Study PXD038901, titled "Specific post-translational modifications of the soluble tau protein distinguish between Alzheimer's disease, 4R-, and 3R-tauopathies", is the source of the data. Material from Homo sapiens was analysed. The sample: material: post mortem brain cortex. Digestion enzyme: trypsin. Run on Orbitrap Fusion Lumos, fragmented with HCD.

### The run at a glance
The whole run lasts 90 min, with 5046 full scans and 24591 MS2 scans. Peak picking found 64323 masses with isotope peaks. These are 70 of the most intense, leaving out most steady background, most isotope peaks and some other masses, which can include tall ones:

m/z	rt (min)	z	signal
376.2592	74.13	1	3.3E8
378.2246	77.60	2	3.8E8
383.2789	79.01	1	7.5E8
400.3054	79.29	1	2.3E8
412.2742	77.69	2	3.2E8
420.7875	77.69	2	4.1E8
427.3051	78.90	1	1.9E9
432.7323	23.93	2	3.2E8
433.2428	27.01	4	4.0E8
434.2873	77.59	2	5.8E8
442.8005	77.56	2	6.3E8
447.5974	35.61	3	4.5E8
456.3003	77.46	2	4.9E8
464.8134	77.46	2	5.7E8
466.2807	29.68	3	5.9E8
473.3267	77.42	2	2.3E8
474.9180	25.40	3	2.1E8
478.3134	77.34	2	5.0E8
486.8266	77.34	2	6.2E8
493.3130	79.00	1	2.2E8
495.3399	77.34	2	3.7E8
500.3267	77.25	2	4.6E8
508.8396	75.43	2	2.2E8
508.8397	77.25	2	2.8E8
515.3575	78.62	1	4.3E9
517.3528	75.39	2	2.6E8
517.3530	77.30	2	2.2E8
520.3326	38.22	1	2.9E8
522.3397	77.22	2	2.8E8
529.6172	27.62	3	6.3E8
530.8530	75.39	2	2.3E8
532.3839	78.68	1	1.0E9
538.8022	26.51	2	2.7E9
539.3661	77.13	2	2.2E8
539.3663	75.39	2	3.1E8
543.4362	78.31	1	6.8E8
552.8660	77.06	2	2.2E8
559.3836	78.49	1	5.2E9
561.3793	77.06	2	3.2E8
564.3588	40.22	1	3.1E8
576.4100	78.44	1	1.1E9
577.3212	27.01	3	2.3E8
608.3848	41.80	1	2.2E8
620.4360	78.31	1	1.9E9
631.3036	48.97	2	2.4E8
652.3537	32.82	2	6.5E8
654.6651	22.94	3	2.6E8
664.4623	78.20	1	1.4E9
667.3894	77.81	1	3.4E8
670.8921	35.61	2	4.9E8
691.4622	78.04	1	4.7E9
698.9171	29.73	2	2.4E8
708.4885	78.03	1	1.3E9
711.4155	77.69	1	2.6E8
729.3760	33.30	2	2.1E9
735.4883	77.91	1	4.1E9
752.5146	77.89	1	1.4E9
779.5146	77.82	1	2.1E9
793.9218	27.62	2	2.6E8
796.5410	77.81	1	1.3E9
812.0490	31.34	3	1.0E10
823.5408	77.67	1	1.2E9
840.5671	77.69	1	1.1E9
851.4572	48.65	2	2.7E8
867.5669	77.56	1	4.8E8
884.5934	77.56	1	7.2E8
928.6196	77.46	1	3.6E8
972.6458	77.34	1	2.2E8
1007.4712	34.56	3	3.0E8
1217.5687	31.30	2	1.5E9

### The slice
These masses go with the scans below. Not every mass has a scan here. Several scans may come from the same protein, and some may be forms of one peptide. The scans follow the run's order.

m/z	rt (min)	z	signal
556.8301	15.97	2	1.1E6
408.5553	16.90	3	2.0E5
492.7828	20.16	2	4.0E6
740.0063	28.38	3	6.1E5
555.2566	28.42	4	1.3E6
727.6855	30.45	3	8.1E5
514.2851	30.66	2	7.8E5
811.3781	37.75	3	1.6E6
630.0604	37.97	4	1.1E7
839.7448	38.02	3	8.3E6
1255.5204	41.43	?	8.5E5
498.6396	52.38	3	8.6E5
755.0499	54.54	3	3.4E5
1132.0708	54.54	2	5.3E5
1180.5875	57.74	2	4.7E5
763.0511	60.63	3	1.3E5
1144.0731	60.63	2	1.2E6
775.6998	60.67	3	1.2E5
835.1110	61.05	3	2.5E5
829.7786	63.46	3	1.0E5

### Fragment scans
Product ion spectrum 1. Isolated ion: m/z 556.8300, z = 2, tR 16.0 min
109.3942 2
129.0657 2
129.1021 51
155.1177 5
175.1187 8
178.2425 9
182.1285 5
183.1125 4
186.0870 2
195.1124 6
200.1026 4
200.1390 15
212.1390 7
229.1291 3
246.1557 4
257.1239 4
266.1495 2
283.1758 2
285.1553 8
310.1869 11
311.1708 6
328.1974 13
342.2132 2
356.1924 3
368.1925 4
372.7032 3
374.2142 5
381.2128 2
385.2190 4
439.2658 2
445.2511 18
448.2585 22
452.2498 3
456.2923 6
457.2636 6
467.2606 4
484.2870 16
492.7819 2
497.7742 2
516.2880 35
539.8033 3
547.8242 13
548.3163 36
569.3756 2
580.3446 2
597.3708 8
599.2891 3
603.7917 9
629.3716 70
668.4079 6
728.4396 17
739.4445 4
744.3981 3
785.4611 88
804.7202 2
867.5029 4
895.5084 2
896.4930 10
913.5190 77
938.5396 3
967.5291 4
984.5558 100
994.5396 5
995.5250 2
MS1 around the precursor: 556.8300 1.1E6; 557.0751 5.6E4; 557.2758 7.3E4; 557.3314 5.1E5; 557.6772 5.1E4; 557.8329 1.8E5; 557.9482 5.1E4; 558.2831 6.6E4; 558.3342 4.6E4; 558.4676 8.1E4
Annotation: 175.1187 -> y1, 182.1285 -> b2-H2O, 183.1125 -> b2-NH3, 186.0870 -> internal QG, 200.1026 -> internal AQ, 200.1390 -> b2, 229.1291 -> y2-NH3, 246.1557 -> y2, 257.1239 -> internal AQG, 285.1553 -> internal QGV, 310.1869 -> b3-H2O, 311.1708 -> b3-NH3, 328.1974 -> b3, 356.1924 -> internal AQGV, 368.1925 -> b4-NH3, 374.2142 -> y3, 385.2190 -> b4, 445.2511 -> y4, 456.2923 -> a5, 457.2636 -> y9^2, 467.2606 -> b5-NH3, 484.2870 -> b5, 492.7819 -> y10^2, 516.2880 -> y5, 547.8242 -> parent-H2O^2, 548.3163 -> parent-NH3^2, 569.3756 -> a6, 580.3446 -> b6-NH3, 597.3708 -> b6, 629.3716 -> y6, 668.4079 -> b7, 728.4396 -> y7, 739.4445 -> b8, 785.4611 -> y8, 867.5029 -> b9, 896.4930 -> y9-NH3, 913.5190 -> y9, 938.5396 -> b10, 967.5291 -> y10-NH3, 984.5558 -> y10
Top hit: KAQGVLAAQAR - 0.99
From: Laminin subunit beta-2 (LAMB2, P55268)

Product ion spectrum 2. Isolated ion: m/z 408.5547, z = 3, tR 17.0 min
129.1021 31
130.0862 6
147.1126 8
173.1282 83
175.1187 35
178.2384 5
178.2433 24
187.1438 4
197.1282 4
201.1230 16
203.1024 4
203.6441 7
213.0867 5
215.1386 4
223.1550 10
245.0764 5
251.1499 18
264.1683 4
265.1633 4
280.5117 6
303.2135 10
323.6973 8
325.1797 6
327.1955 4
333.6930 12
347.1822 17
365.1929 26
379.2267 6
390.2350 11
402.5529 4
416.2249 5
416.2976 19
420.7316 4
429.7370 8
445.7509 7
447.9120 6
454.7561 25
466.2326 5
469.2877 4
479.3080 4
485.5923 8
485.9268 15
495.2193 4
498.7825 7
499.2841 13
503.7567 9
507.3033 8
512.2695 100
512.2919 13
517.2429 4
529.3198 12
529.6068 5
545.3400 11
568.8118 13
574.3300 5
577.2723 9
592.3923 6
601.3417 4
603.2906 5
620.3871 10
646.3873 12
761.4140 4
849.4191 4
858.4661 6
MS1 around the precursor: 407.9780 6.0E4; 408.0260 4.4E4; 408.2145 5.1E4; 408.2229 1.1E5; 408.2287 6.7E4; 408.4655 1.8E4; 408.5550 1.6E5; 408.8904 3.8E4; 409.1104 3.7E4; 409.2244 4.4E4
Annotation: 173.1282 -> a2, 175.1187 -> y1, 201.1230 -> b2, 245.0764 -> internal DE, 265.1633 -> y4^2, 325.1797 -> y5-NH3^2, 333.6930 -> y5^2, 390.2350 -> y6^2, 402.5529 -> parent-H2O^3, 445.7509 -> y7-H2O^2, 454.7561 -> y7^2, 495.2193 -> internal DEIH, 503.7567 -> y8-NH3^2, 512.2695 -> y8^2, 512.2919 -> y4-NH3, 529.3198 -> y4, 568.8118 -> y9^2
Top hit: SLDEIHPTRR - 0.99
From: Regulating synaptic membrane exocytosis protein 1 (RIMS1, Q86UR5)
Another precursor seems to contribute: HLNPDTELKR [z=3] - 251.1499 -> b2, 303.2135 -> y2, 365.1929 -> b3, 416.2976 -> y3, 545.3400 -> y4, 577.2723 -> b5, 646.3873 -> y5, 761.4140 -> y6, 858.4661 -> y7

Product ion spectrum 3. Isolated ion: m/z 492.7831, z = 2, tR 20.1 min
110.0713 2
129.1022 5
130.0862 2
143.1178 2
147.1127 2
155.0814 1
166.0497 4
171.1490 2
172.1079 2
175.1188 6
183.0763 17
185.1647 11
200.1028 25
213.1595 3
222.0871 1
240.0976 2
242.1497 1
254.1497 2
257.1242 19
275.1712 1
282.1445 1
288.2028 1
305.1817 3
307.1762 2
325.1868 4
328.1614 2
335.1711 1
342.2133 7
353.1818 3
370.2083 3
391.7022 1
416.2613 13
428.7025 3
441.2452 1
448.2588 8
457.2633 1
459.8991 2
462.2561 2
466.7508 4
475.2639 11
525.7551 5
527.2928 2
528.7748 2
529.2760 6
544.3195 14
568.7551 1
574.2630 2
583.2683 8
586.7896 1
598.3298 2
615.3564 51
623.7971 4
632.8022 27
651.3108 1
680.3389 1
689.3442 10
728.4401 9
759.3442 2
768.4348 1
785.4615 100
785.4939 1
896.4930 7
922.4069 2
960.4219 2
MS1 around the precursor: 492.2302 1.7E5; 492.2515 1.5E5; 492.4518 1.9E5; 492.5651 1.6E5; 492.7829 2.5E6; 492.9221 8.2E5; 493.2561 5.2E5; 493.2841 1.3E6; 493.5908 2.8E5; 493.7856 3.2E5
Annotation: 172.1079 -> a2, 175.1188 -> y1, 183.0763 -> b2-NH3, 200.1028 -> b2, 240.0976 -> b3-NH3, 242.1497 -> internal GIA, 257.1242 -> b3, 288.2028 -> y2, 328.1614 -> internal AQGA, 342.2133 -> y3-NH3, 353.1818 -> b4-NH3, 370.2083 -> b4, 416.2613 -> y4, 441.2452 -> b5, 457.2633 -> y9^2, 527.2928 -> y5-NH3, 544.3195 -> y5, 598.3298 -> y6-NH3, 615.3564 -> y6, 680.3389 -> b8-NH3, 728.4401 -> y7, 768.4348 -> y8-NH3, 785.4615 -> y8, 896.4930 -> y9-NH3
Top hit: AQGIAQGAIR - 0.99
From: Laminin subunit beta-2 (LAMB2, P55268)

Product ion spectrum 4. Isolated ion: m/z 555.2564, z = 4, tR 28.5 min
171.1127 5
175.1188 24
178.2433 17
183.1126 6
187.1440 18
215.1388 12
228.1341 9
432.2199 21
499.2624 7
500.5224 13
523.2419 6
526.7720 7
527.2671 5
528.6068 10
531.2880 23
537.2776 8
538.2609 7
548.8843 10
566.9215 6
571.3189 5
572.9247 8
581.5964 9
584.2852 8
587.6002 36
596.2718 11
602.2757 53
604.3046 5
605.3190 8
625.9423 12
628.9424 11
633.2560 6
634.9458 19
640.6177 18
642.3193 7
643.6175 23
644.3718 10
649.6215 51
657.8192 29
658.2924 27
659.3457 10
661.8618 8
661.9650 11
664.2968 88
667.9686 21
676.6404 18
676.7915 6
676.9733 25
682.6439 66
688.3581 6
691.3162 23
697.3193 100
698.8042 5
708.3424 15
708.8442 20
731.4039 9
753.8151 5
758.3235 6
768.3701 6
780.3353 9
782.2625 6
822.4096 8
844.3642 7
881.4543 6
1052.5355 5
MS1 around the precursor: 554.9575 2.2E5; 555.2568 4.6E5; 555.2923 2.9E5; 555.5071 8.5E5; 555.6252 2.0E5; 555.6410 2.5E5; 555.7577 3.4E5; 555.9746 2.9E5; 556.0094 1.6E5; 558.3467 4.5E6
Annotation: 175.1188 -> y1, 228.1341 -> b3, 432.2199 -> y3, 523.2419 -> y17^4, 531.2880 -> y4, 602.2757 -> y14^3, 633.2560 -> b12-H2O^2, 640.6177 -> y15^3, 642.3193 -> y5-NH3, 659.3457 -> y5, 664.2968 -> y16^3, 697.3193 -> y17^3, 698.8042 -> b13^2, 768.3701 -> b8-H2O, 780.3353 -> b14^2, 822.4096 -> y6, 844.3642 -> b15^2
Top hit: GAVADTRDTEQTLYQVQER, carrying a calcium ion in place of two protons (+37.947 Da) at an undetermined site - 0.90
From: Laminin subunit beta-2 (LAMB2, P55268)

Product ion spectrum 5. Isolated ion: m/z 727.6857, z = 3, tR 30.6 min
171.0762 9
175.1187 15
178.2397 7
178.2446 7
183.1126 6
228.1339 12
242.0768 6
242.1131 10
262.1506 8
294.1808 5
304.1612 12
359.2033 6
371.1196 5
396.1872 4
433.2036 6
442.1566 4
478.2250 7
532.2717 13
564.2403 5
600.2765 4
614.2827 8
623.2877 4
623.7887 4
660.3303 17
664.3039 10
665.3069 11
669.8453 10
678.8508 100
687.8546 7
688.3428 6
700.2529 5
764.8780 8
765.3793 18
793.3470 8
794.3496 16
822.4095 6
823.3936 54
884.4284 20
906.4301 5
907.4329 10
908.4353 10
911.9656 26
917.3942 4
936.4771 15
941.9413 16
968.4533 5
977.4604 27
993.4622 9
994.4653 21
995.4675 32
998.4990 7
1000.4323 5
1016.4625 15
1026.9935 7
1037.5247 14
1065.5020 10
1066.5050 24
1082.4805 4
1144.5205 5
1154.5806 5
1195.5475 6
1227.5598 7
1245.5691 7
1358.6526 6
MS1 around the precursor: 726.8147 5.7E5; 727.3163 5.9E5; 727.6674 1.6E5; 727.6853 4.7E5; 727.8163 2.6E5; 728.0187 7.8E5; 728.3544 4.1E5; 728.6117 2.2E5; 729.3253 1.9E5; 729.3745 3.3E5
Annotation: 175.1187 -> y1, 228.1339 -> b3, 304.1612 -> y2, 396.1872 -> b5-H2O, 433.2036 -> y3, 532.2717 -> y4, 614.2827 -> b12-H2O^2, 623.2877 -> b12^2, 623.7887 -> b12^2+i, 660.3303 -> y5, 823.3936 -> y6, 884.4284 -> y14^2, 936.4771 -> y7, 941.9413 -> y15^2, 968.4533 -> y16-H2O^2, 977.4604 -> y16^2, 1016.4625 -> b10, 1026.9935 -> y17^2, 1037.5247 -> y8, 1144.5205 -> b11, 1227.5598 -> b12-H2O, 1245.5691 -> b12, 1358.6526 -> b13
Top hit: GAVADTRDTEQTLYQVQ[Deamidated]ER - 0.99
From: Laminin subunit beta-2 (LAMB2, P55268)

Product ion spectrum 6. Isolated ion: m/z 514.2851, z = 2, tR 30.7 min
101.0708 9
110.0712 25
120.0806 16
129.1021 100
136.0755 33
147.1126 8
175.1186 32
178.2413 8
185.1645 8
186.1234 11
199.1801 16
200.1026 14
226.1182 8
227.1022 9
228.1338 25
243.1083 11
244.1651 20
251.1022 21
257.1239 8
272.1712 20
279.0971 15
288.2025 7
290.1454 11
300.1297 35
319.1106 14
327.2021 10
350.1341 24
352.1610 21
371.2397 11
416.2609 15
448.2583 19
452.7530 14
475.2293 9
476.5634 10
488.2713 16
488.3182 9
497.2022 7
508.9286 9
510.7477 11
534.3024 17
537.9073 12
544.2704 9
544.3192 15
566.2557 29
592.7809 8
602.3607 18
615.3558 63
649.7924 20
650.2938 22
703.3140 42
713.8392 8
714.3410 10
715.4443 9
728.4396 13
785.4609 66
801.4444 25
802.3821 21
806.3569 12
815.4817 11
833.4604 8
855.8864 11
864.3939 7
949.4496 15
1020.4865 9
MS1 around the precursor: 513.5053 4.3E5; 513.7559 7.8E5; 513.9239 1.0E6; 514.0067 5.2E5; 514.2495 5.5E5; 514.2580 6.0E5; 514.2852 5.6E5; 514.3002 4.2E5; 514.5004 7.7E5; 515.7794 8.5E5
Relative to scan 3, this peptide measures about 43.00 Da heavier. The peaks in common include scan 3's y1, y2, y4, y5, y6, y7 and y8. Shifted by that mass: that scan's b2 to 243.1083, b3 to 300.1297.
Annotation: 101.0708 -> immonium Q, 175.1186 -> y1, 243.1083 -> b2, 257.1239 -> internal AQG, 288.2025 -> y2, 300.1297 -> b3, 416.2609 -> y4, 544.3192 -> y5, 615.3558 -> y6, 728.4396 -> y7, 785.4609 -> y8
Top hit: [Carbamyl]-AQGIAQGAIR - 0.90
From: Laminin subunit beta-2 (LAMB2, P55268)

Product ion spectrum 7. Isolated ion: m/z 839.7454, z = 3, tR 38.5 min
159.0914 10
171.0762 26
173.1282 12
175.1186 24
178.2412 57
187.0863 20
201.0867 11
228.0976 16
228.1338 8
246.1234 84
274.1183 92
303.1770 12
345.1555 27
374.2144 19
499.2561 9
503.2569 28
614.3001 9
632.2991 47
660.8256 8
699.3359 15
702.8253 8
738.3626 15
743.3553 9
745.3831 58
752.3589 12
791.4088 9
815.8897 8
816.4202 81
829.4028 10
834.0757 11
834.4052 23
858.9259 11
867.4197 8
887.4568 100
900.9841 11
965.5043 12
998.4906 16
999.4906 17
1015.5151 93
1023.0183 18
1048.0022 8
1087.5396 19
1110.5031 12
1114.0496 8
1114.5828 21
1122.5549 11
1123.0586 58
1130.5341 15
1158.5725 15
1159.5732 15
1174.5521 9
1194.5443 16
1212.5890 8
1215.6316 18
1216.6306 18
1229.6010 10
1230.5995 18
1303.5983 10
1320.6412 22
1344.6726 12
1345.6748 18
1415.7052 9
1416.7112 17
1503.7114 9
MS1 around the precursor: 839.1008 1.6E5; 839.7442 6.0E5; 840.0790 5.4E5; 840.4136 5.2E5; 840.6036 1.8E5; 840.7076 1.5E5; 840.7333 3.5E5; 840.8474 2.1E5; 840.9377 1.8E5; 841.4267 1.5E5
Annotation: 159.0914 -> immonium W, 175.1186 -> y1, 201.0867 -> internal AE, 228.1338 -> internal VQ, 246.1234 -> a2, 274.1183 -> b2, 303.1770 -> y2, 345.1555 -> b3, 374.2144 -> y3, 499.2561 -> y9-H2O^2, 503.2569 -> y4, 632.2991 -> y5, 745.3831 -> y6, 815.8897 -> b14^2, 816.4202 -> y7, 834.0757 -> parent-NH3^3, 834.4052 -> parent-NH3^3+i, 887.4568 -> y8, 998.4906 -> y9-NH3, 999.4906 -> y9-NH3+i, 1015.5151 -> y9, 1114.0496 -> y20-NH3^2, 1114.5828 -> y10, 1122.5549 -> y20^2, 1215.6316 -> y11, 1216.6306 -> y11+i, 1344.6726 -> y12, 1345.6748 -> y12+i, 1415.7052 -> y13
Top hit: SWAEDEKQKAETVQAALEEAQR - 0.99
From: Laminin subunit beta-2 (LAMB2, P55268)

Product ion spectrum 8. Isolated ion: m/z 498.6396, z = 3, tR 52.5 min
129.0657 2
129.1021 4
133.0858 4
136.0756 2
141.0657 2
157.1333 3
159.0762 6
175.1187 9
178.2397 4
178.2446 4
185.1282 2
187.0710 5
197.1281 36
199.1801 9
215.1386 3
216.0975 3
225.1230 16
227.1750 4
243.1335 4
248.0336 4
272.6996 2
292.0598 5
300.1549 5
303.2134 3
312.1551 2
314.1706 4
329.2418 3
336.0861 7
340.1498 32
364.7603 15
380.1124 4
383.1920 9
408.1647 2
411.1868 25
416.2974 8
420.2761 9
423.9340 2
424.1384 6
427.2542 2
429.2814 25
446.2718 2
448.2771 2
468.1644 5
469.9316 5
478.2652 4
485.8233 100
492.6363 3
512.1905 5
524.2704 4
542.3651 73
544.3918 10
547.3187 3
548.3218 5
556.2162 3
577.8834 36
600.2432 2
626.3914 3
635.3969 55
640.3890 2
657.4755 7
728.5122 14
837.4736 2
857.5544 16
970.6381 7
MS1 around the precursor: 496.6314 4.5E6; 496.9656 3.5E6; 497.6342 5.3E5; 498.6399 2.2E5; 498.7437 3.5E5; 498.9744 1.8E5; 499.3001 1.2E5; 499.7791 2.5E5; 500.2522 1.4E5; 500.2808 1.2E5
Annotation: 157.1333 -> internal AL-CO, 159.0762 -> internal DA-CO, 175.1187 -> y1, 185.1282 -> internal AL, 187.0710 -> internal DA, 197.1281 -> a2, 199.1801 -> internal LL-CO, 215.1386 -> internal LE-CO, 225.1230 -> b2, 227.1750 -> internal LL, 243.1335 -> internal LE, 272.6996 -> y4^2, 300.1549 -> internal LDA, 303.2134 -> y2, 312.1551 -> a3, 314.1706 -> internal LEA, 329.2418 -> y5^2, 340.1498 -> b3, 364.7603 -> y6^2, 383.1920 -> a4, 411.1868 -> b4, 416.2974 -> y3, 420.2761 -> y7-H2O^2, 423.9340 -> y11^3, 427.2542 -> internal ALLE, 429.2814 -> y7^2, 485.8233 -> y8^2, 492.6363 -> parent-H2O^3, 524.2704 -> b5, 542.3651 -> y9^2, 544.3918 -> y4, 577.8834 -> y10^2, 626.3914 -> y11-H2O^2, 635.3969 -> y11^2, 657.4755 -> y5, 728.5122 -> y6, 857.5544 -> y7, 970.6381 -> y8
Top hit: [Gln->pyro-Glu]-QLDALLEALKLKR - 0.99
From: Laminin subunit beta-2 (LAMB2, P55268)

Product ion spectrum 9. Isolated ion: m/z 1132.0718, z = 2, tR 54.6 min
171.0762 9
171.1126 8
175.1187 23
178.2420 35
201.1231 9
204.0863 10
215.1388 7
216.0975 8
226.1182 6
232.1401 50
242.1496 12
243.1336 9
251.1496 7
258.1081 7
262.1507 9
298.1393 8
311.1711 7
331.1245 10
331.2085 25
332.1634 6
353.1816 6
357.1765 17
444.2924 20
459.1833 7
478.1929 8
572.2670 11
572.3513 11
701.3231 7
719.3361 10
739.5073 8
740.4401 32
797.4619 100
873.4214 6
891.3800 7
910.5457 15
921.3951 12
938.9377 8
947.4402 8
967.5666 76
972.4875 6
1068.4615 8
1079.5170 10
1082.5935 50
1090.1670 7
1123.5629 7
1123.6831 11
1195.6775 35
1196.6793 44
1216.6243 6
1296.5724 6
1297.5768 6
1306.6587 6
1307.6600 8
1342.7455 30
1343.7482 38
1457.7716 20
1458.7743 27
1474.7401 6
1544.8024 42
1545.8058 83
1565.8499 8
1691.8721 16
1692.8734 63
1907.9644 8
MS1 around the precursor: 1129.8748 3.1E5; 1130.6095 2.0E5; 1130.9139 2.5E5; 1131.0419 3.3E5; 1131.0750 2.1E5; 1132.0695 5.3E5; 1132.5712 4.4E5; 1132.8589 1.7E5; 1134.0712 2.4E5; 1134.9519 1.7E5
Annotation: 171.1126 -> b2, 175.1187 -> y1, 216.0975 -> internal SQ, 226.1182 -> internal GPA, 232.1401 -> y2, 242.1496 -> b3, 331.1245 -> internal DSQ, 331.2085 -> y3, 357.1765 -> b4, 444.2924 -> y4, 478.1929 -> internal DSQF, 572.2670 -> b6, 572.3513 -> y5, 701.3231 -> b7-H2O, 719.3361 -> b7, 740.4401 -> y7, 797.4619 -> y8, 910.5457 -> y9, 921.3951 -> b9, 967.5666 -> y10, 1068.4615 -> b10, 1082.5935 -> y11, 1123.5629 -> parent-NH3^2, 1195.6775 -> y12, 1196.6793 -> y12+i, 1296.5724 -> b12, 1297.5768 -> b12+i, 1342.7455 -> y13, 1343.7482 -> y13+i, 1457.7716 -> y14, 1458.7743 -> y14+i, 1544.8024 -> y15, 1691.8721 -> y16
Top hit: LGADSQFSDFLDGLGPAQLVGR - 0.99
From: Regulating synaptic membrane exocytosis protein 1 (RIMS1, Q86UR5)

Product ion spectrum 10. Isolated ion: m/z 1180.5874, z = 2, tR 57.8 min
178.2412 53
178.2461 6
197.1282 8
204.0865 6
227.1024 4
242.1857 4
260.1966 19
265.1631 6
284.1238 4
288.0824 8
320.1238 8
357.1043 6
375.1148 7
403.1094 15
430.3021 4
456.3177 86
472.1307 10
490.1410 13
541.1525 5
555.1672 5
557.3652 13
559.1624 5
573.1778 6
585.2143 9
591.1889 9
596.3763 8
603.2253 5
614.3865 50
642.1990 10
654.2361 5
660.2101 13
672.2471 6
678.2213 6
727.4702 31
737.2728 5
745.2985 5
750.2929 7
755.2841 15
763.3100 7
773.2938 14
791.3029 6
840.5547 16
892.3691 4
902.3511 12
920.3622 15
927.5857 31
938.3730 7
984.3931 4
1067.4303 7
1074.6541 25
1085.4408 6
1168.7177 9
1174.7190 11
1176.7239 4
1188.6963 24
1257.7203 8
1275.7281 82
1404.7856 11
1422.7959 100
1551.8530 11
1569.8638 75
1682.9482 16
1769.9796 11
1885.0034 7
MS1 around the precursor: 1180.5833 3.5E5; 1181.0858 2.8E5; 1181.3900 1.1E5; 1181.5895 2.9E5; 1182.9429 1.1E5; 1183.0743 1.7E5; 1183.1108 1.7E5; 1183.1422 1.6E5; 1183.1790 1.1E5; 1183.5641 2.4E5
Annotation: 197.1282 -> internal PV, 242.1857 -> y2-H2O, 260.1966 -> y2, 288.0824 -> internal N[Deamidated]GD, 375.1148 -> internal SN[Deamidated]GD, 403.1094 -> internal N[Deamidated]GDD, 456.3177 -> y4, 557.3652 -> y5, 573.1778 -> b6-H2O, 591.1889 -> b6, 596.3763 -> y6-H2O, 614.3865 -> y6, 660.2101 -> b7-H2O, 678.2213 -> b7, 727.4702 -> y7, 763.3100 -> a8, 773.2938 -> b8-H2O, 791.3029 -> b8, 840.5547 -> y8, 920.3622 -> b9-H2O, 927.5857 -> y9, 938.3730 -> b9, 1067.4303 -> b10-H2O, 1074.6541 -> y10, 1085.4408 -> b10, 1188.6963 -> y11, 1257.7203 -> y12-H2O, 1275.7281 -> y12, 1404.7856 -> y13-H2O, 1422.7959 -> y13, 1551.8530 -> y14-H2O, 1569.8638 -> y14, 1682.9482 -> y15, 1769.9796 -> y16, 1885.0034 -> y17
Top hit: TSN[Deamidated]GDDSLFFSNFSLLGTPVLK - 0.90
From: Cystic fibrosis transmembrane conductance regulator (CFTR, P13569)

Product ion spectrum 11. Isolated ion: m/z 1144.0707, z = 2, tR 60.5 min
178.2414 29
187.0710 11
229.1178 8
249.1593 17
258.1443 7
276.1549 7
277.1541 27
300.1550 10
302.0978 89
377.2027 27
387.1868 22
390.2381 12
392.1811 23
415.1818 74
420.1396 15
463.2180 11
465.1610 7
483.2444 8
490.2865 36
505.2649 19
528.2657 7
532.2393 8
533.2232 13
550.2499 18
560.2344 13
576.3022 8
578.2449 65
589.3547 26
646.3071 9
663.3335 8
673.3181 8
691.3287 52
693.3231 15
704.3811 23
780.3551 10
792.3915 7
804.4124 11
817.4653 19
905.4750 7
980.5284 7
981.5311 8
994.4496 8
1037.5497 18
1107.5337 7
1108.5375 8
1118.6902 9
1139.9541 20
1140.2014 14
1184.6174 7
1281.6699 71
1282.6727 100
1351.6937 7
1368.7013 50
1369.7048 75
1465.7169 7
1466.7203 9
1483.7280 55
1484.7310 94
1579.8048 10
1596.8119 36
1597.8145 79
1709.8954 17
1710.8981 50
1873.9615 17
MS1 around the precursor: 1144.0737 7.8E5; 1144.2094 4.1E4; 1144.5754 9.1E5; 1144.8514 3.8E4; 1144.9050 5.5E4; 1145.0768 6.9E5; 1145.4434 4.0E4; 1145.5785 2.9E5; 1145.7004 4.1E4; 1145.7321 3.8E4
Annotation: 187.0710 -> b2, 229.1178 -> internal DL, 249.1593 -> internal LY-CO, 258.1443 -> y2-H2O, 276.1549 -> y2, 277.1541 -> internal LY, 300.1550 -> internal ADL, 302.0978 -> b3, 377.2027 -> y3, 387.1868 -> a4, 390.2381 -> internal LYL, 392.1811 -> internal DLY, 415.1818 -> b4, 463.2180 -> internal ADLY, 490.2865 -> y4, 505.2649 -> internal DLYL, 550.2499 -> a5, 560.2344 -> b5-H2O, 578.2449 -> b5, 589.3547 -> y5, 663.3335 -> a6, 673.3181 -> b6-H2O, 691.3287 -> b6, 693.3231 -> internal PFGYLD, 704.3811 -> y6, 804.4124 -> b7, 817.4653 -> y7, 980.5284 -> y8, 981.5311 -> y8+i, 1037.5497 -> y9, 1184.6174 -> y10, 1281.6699 -> y11, 1282.6727 -> y11+i, 1368.7013 -> y12, 1369.7048 -> y12+i, 1465.7169 -> y13-H2O, 1466.7203 -> y13-H2O+i, 1483.7280 -> y13, 1484.7310 -> y13+i, 1596.8119 -> y14, 1709.8954 -> y15
Top hit: DADLYLLDSPFGYLDVLTEK - 0.99
From: Cystic fibrosis transmembrane conductance regulator (CFTR, P13569)

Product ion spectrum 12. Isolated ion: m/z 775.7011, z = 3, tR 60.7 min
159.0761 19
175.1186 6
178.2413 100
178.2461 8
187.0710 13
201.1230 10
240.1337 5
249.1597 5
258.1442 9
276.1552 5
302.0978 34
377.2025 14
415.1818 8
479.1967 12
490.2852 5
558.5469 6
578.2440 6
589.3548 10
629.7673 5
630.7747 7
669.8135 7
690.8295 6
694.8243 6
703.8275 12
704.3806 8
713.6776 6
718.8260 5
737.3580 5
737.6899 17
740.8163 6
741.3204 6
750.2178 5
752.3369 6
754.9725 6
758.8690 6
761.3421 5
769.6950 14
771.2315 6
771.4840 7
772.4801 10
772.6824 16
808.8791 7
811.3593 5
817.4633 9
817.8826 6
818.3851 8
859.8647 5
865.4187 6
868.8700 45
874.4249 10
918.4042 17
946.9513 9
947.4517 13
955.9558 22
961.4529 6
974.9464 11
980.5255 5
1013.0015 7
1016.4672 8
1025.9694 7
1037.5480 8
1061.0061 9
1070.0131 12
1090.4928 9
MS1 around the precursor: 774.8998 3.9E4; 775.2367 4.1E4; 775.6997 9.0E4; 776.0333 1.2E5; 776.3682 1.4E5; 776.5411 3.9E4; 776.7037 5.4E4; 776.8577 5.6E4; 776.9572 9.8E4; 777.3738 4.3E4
Against scan 11, this peptide measures about 37.95 Da heavier. The peaks in common include that scan's y2, y3, y4, y5, y6, y7, y8 and y9.
Annotation: 159.0761 -> a2, 187.0710 -> b2, 258.1442 -> y2-H2O, 276.1552 -> y2, 302.0978 -> b3, 377.2025 -> y3, 415.1818 -> b4, 490.2852 -> y4, 578.2440 -> b5, 589.3548 -> y5, 704.3806 -> y6, 713.6776 -> y18^3, 737.3580 -> y19^3, 752.3369 -> y13-H2O^2, 761.3421 -> y13^2, 769.6950 -> parent-H2O^3, 808.8791 -> y14-H2O^2, 817.4633 -> y7, 817.8826 -> y14^2, 818.3851 -> y14^2+i, 865.4187 -> y15-H2O^2, 874.4249 -> y15^2, 946.9513 -> y16-H2O^2, 947.4517 -> y16-NH3^2, 955.9558 -> y16^2, 980.5255 -> y8, 1037.5480 -> y9, 1061.0061 -> y18-H2O^2, 1070.0131 -> y18^2
Top hit: DADLYLLDSPFGYLDVLTEK + a potassium ion in place of a proton (+37.956 Da) (site open) - 0.90
From: Cystic fibrosis transmembrane conductance regulator (CFTR, P13569)

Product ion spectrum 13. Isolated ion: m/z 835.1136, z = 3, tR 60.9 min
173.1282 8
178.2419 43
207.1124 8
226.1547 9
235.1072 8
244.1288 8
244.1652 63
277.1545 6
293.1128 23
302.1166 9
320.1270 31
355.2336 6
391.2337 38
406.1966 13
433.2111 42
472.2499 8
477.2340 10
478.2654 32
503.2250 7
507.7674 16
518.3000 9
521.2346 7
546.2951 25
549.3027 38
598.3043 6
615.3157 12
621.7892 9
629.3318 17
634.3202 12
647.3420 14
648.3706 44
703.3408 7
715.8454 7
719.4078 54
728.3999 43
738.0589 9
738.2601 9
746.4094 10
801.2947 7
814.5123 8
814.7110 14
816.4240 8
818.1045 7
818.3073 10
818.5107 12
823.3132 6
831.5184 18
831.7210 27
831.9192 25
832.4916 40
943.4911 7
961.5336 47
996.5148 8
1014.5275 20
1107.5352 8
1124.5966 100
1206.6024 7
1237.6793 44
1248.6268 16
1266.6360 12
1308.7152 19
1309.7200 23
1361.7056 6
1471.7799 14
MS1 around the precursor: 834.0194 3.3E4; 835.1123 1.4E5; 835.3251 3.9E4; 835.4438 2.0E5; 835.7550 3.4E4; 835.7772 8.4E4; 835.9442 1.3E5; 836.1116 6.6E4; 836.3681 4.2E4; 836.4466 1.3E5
Annotation: 207.1124 -> internal AY-CO, 226.1547 -> y2-H2O, 235.1072 -> internal AY, 244.1652 -> y2, 277.1545 -> internal IY, 293.1128 -> internal YE, 302.1166 -> b3-H2O, 320.1270 -> b3, 355.2336 -> internal LAVA, 391.2337 -> y3, 406.1966 -> internal IYE, 433.2111 -> b4, 477.2340 -> internal AIYE, 478.2654 -> y4, 518.3000 -> a5, 546.2951 -> b5, 549.3027 -> y5, 629.3318 -> b6-H2O, 647.3420 -> b6, 648.3706 -> y6, 719.4078 -> y7, 728.3999 -> b7-H2O, 746.4094 -> b7, 832.4916 -> y8, 943.4911 -> b10-H2O, 961.5336 -> y9, 1014.5275 -> b11-H2O, 1124.5966 -> y10, 1237.6793 -> y11, 1248.6268 -> b13-H2O, 1266.6360 -> b13, 1308.7152 -> y12, 1309.7200 -> y12+i, 1361.7056 -> b14-H2O, 1471.7799 -> y13
Top hit: ATM[Oxidation]ILTVGGTAYAIYELAVASFPK - 0.99
From: Cytochrome c oxidase subunit 7A2, mitochondrial (COX7A2, P14406)

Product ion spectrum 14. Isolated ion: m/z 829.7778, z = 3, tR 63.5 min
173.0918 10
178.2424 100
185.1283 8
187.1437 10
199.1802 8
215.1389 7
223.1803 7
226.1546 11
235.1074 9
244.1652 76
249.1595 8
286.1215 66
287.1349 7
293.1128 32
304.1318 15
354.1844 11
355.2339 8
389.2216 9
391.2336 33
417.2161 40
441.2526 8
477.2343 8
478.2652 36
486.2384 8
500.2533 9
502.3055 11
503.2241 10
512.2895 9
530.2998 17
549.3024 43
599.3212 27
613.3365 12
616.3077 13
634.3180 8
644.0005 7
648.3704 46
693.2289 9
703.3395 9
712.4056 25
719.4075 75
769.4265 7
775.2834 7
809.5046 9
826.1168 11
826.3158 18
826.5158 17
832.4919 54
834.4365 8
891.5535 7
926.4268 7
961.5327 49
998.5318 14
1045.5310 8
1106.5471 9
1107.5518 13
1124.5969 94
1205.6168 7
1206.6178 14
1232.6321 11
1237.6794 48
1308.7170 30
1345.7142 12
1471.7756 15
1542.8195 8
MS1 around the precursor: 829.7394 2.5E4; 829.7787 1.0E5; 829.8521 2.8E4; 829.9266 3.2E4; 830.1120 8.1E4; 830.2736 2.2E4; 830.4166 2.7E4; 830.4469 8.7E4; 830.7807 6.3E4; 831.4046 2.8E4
Compared with scan 13, this peptide measures about 16.01 Da lighter. Shared peaks include scan 13's y6, y7, y8, y9, y10, y11, y12 and y13. Moved by the same mass: scan 13's b5 to 530.2998.
Annotation: 173.0918 -> b2, 185.1283 -> internal AI, 187.1437 -> internal LT-CO, 215.1389 -> internal LT, 226.1546 -> y2-H2O, 235.1074 -> internal AY, 244.1652 -> y2, 286.1215 -> b3-H2O, 287.1349 -> internal GGTA, 293.1128 -> internal YE, 304.1318 -> b3, 355.2339 -> internal LAVA, 389.2216 -> a4, 391.2336 -> y3, 417.2161 -> b4, 477.2343 -> internal AIYE, 478.2652 -> y4, 502.3055 -> a5, 512.2895 -> b5-H2O, 530.2998 -> b5, 549.3024 -> y5, 613.3365 -> b6-H2O, 648.3704 -> y6, 712.4056 -> b7-H2O, 719.4075 -> y7, 769.4265 -> b8-H2O, 832.4919 -> y8, 961.5327 -> y9, 998.5318 -> b11-H2O, 1124.5969 -> y10, 1232.6321 -> b13-H2O, 1237.6794 -> y11, 1308.7170 -> y12, 1345.7142 -> b14-H2O, 1471.7756 -> y13, 1542.8195 -> y14
Top hit: ATMILTVGGTAYAIYELAVASFPK - 0.99
From: Cytochrome c oxidase subunit 7A2, mitochondrial (COX7A2, P14406)

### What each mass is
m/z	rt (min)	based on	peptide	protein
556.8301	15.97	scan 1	KAQGVLAAQAR	LAMB2
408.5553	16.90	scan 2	SLDEIHPTRR	RIMS1
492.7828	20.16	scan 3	AQGIAQGAIR	LAMB2
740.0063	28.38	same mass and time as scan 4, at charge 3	GAVADTRDTEQTLYQVQER and a calcium ion in place of two protons (+37.947 Da), position not fixed by the fragments	LAMB2
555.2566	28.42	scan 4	GAVADTRDTEQTLYQVQER and a calcium ion in place of two protons (+37.947 Da), position not fixed by the fragments	LAMB2
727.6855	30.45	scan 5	GAVADTRDTEQTLYQVQ[Deamidated]ER	LAMB2
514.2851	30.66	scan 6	[Carbamyl]-AQGIAQGAIR	LAMB2
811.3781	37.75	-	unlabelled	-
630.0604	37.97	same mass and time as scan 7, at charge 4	SWAEDEKQKAETVQAALEEAQR	LAMB2
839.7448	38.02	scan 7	SWAEDEKQKAETVQAALEEAQR	LAMB2
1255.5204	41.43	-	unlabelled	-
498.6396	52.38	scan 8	[Gln->pyro-Glu]-QLDALLEALKLKR	LAMB2
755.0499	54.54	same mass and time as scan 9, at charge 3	LGADSQFSDFLDGLGPAQLVGR	RIMS1
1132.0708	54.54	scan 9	LGADSQFSDFLDGLGPAQLVGR	RIMS1
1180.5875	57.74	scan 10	TSN[Deamidated]GDDSLFFSNFSLLGTPVLK	CFTR
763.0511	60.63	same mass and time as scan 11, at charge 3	DADLYLLDSPFGYLDVLTEK	CFTR
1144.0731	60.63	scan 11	DADLYLLDSPFGYLDVLTEK	CFTR
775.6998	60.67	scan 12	DADLYLLDSPFGYLDVLTEK and a potassium ion in place of a proton (+37.956 Da), position not fixed by the fragments	CFTR
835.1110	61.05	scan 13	ATM[Oxidation]ILTVGGTAYAIYELAVASFPK	COX7A2
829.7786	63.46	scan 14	ATMILTVGGTAYAIYELAVASFPK	COX7A2

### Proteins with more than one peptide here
- Scans 1, 3, 4, 5, 6, 7 and 8: 5 peptides of Laminin subunit beta-2 (LAMB2, P55268). These scans cover residues 1595-1645, 1662-1674 and 1720-1730 of its 1798 residues.
- Scans 2 and 9: 2 peptides of Regulating synaptic membrane exocytosis protein 1 (RIMS1, Q86UR5). These scans cover residues 977-986 and 1510-1531 of its 1692 residues.
- Scans 10, 11 and 12: 2 peptides of Cystic fibrosis transmembrane conductance regulator (CFTR, P13569). These scans cover residues 421-442 and 565-584 of its 1480 residues.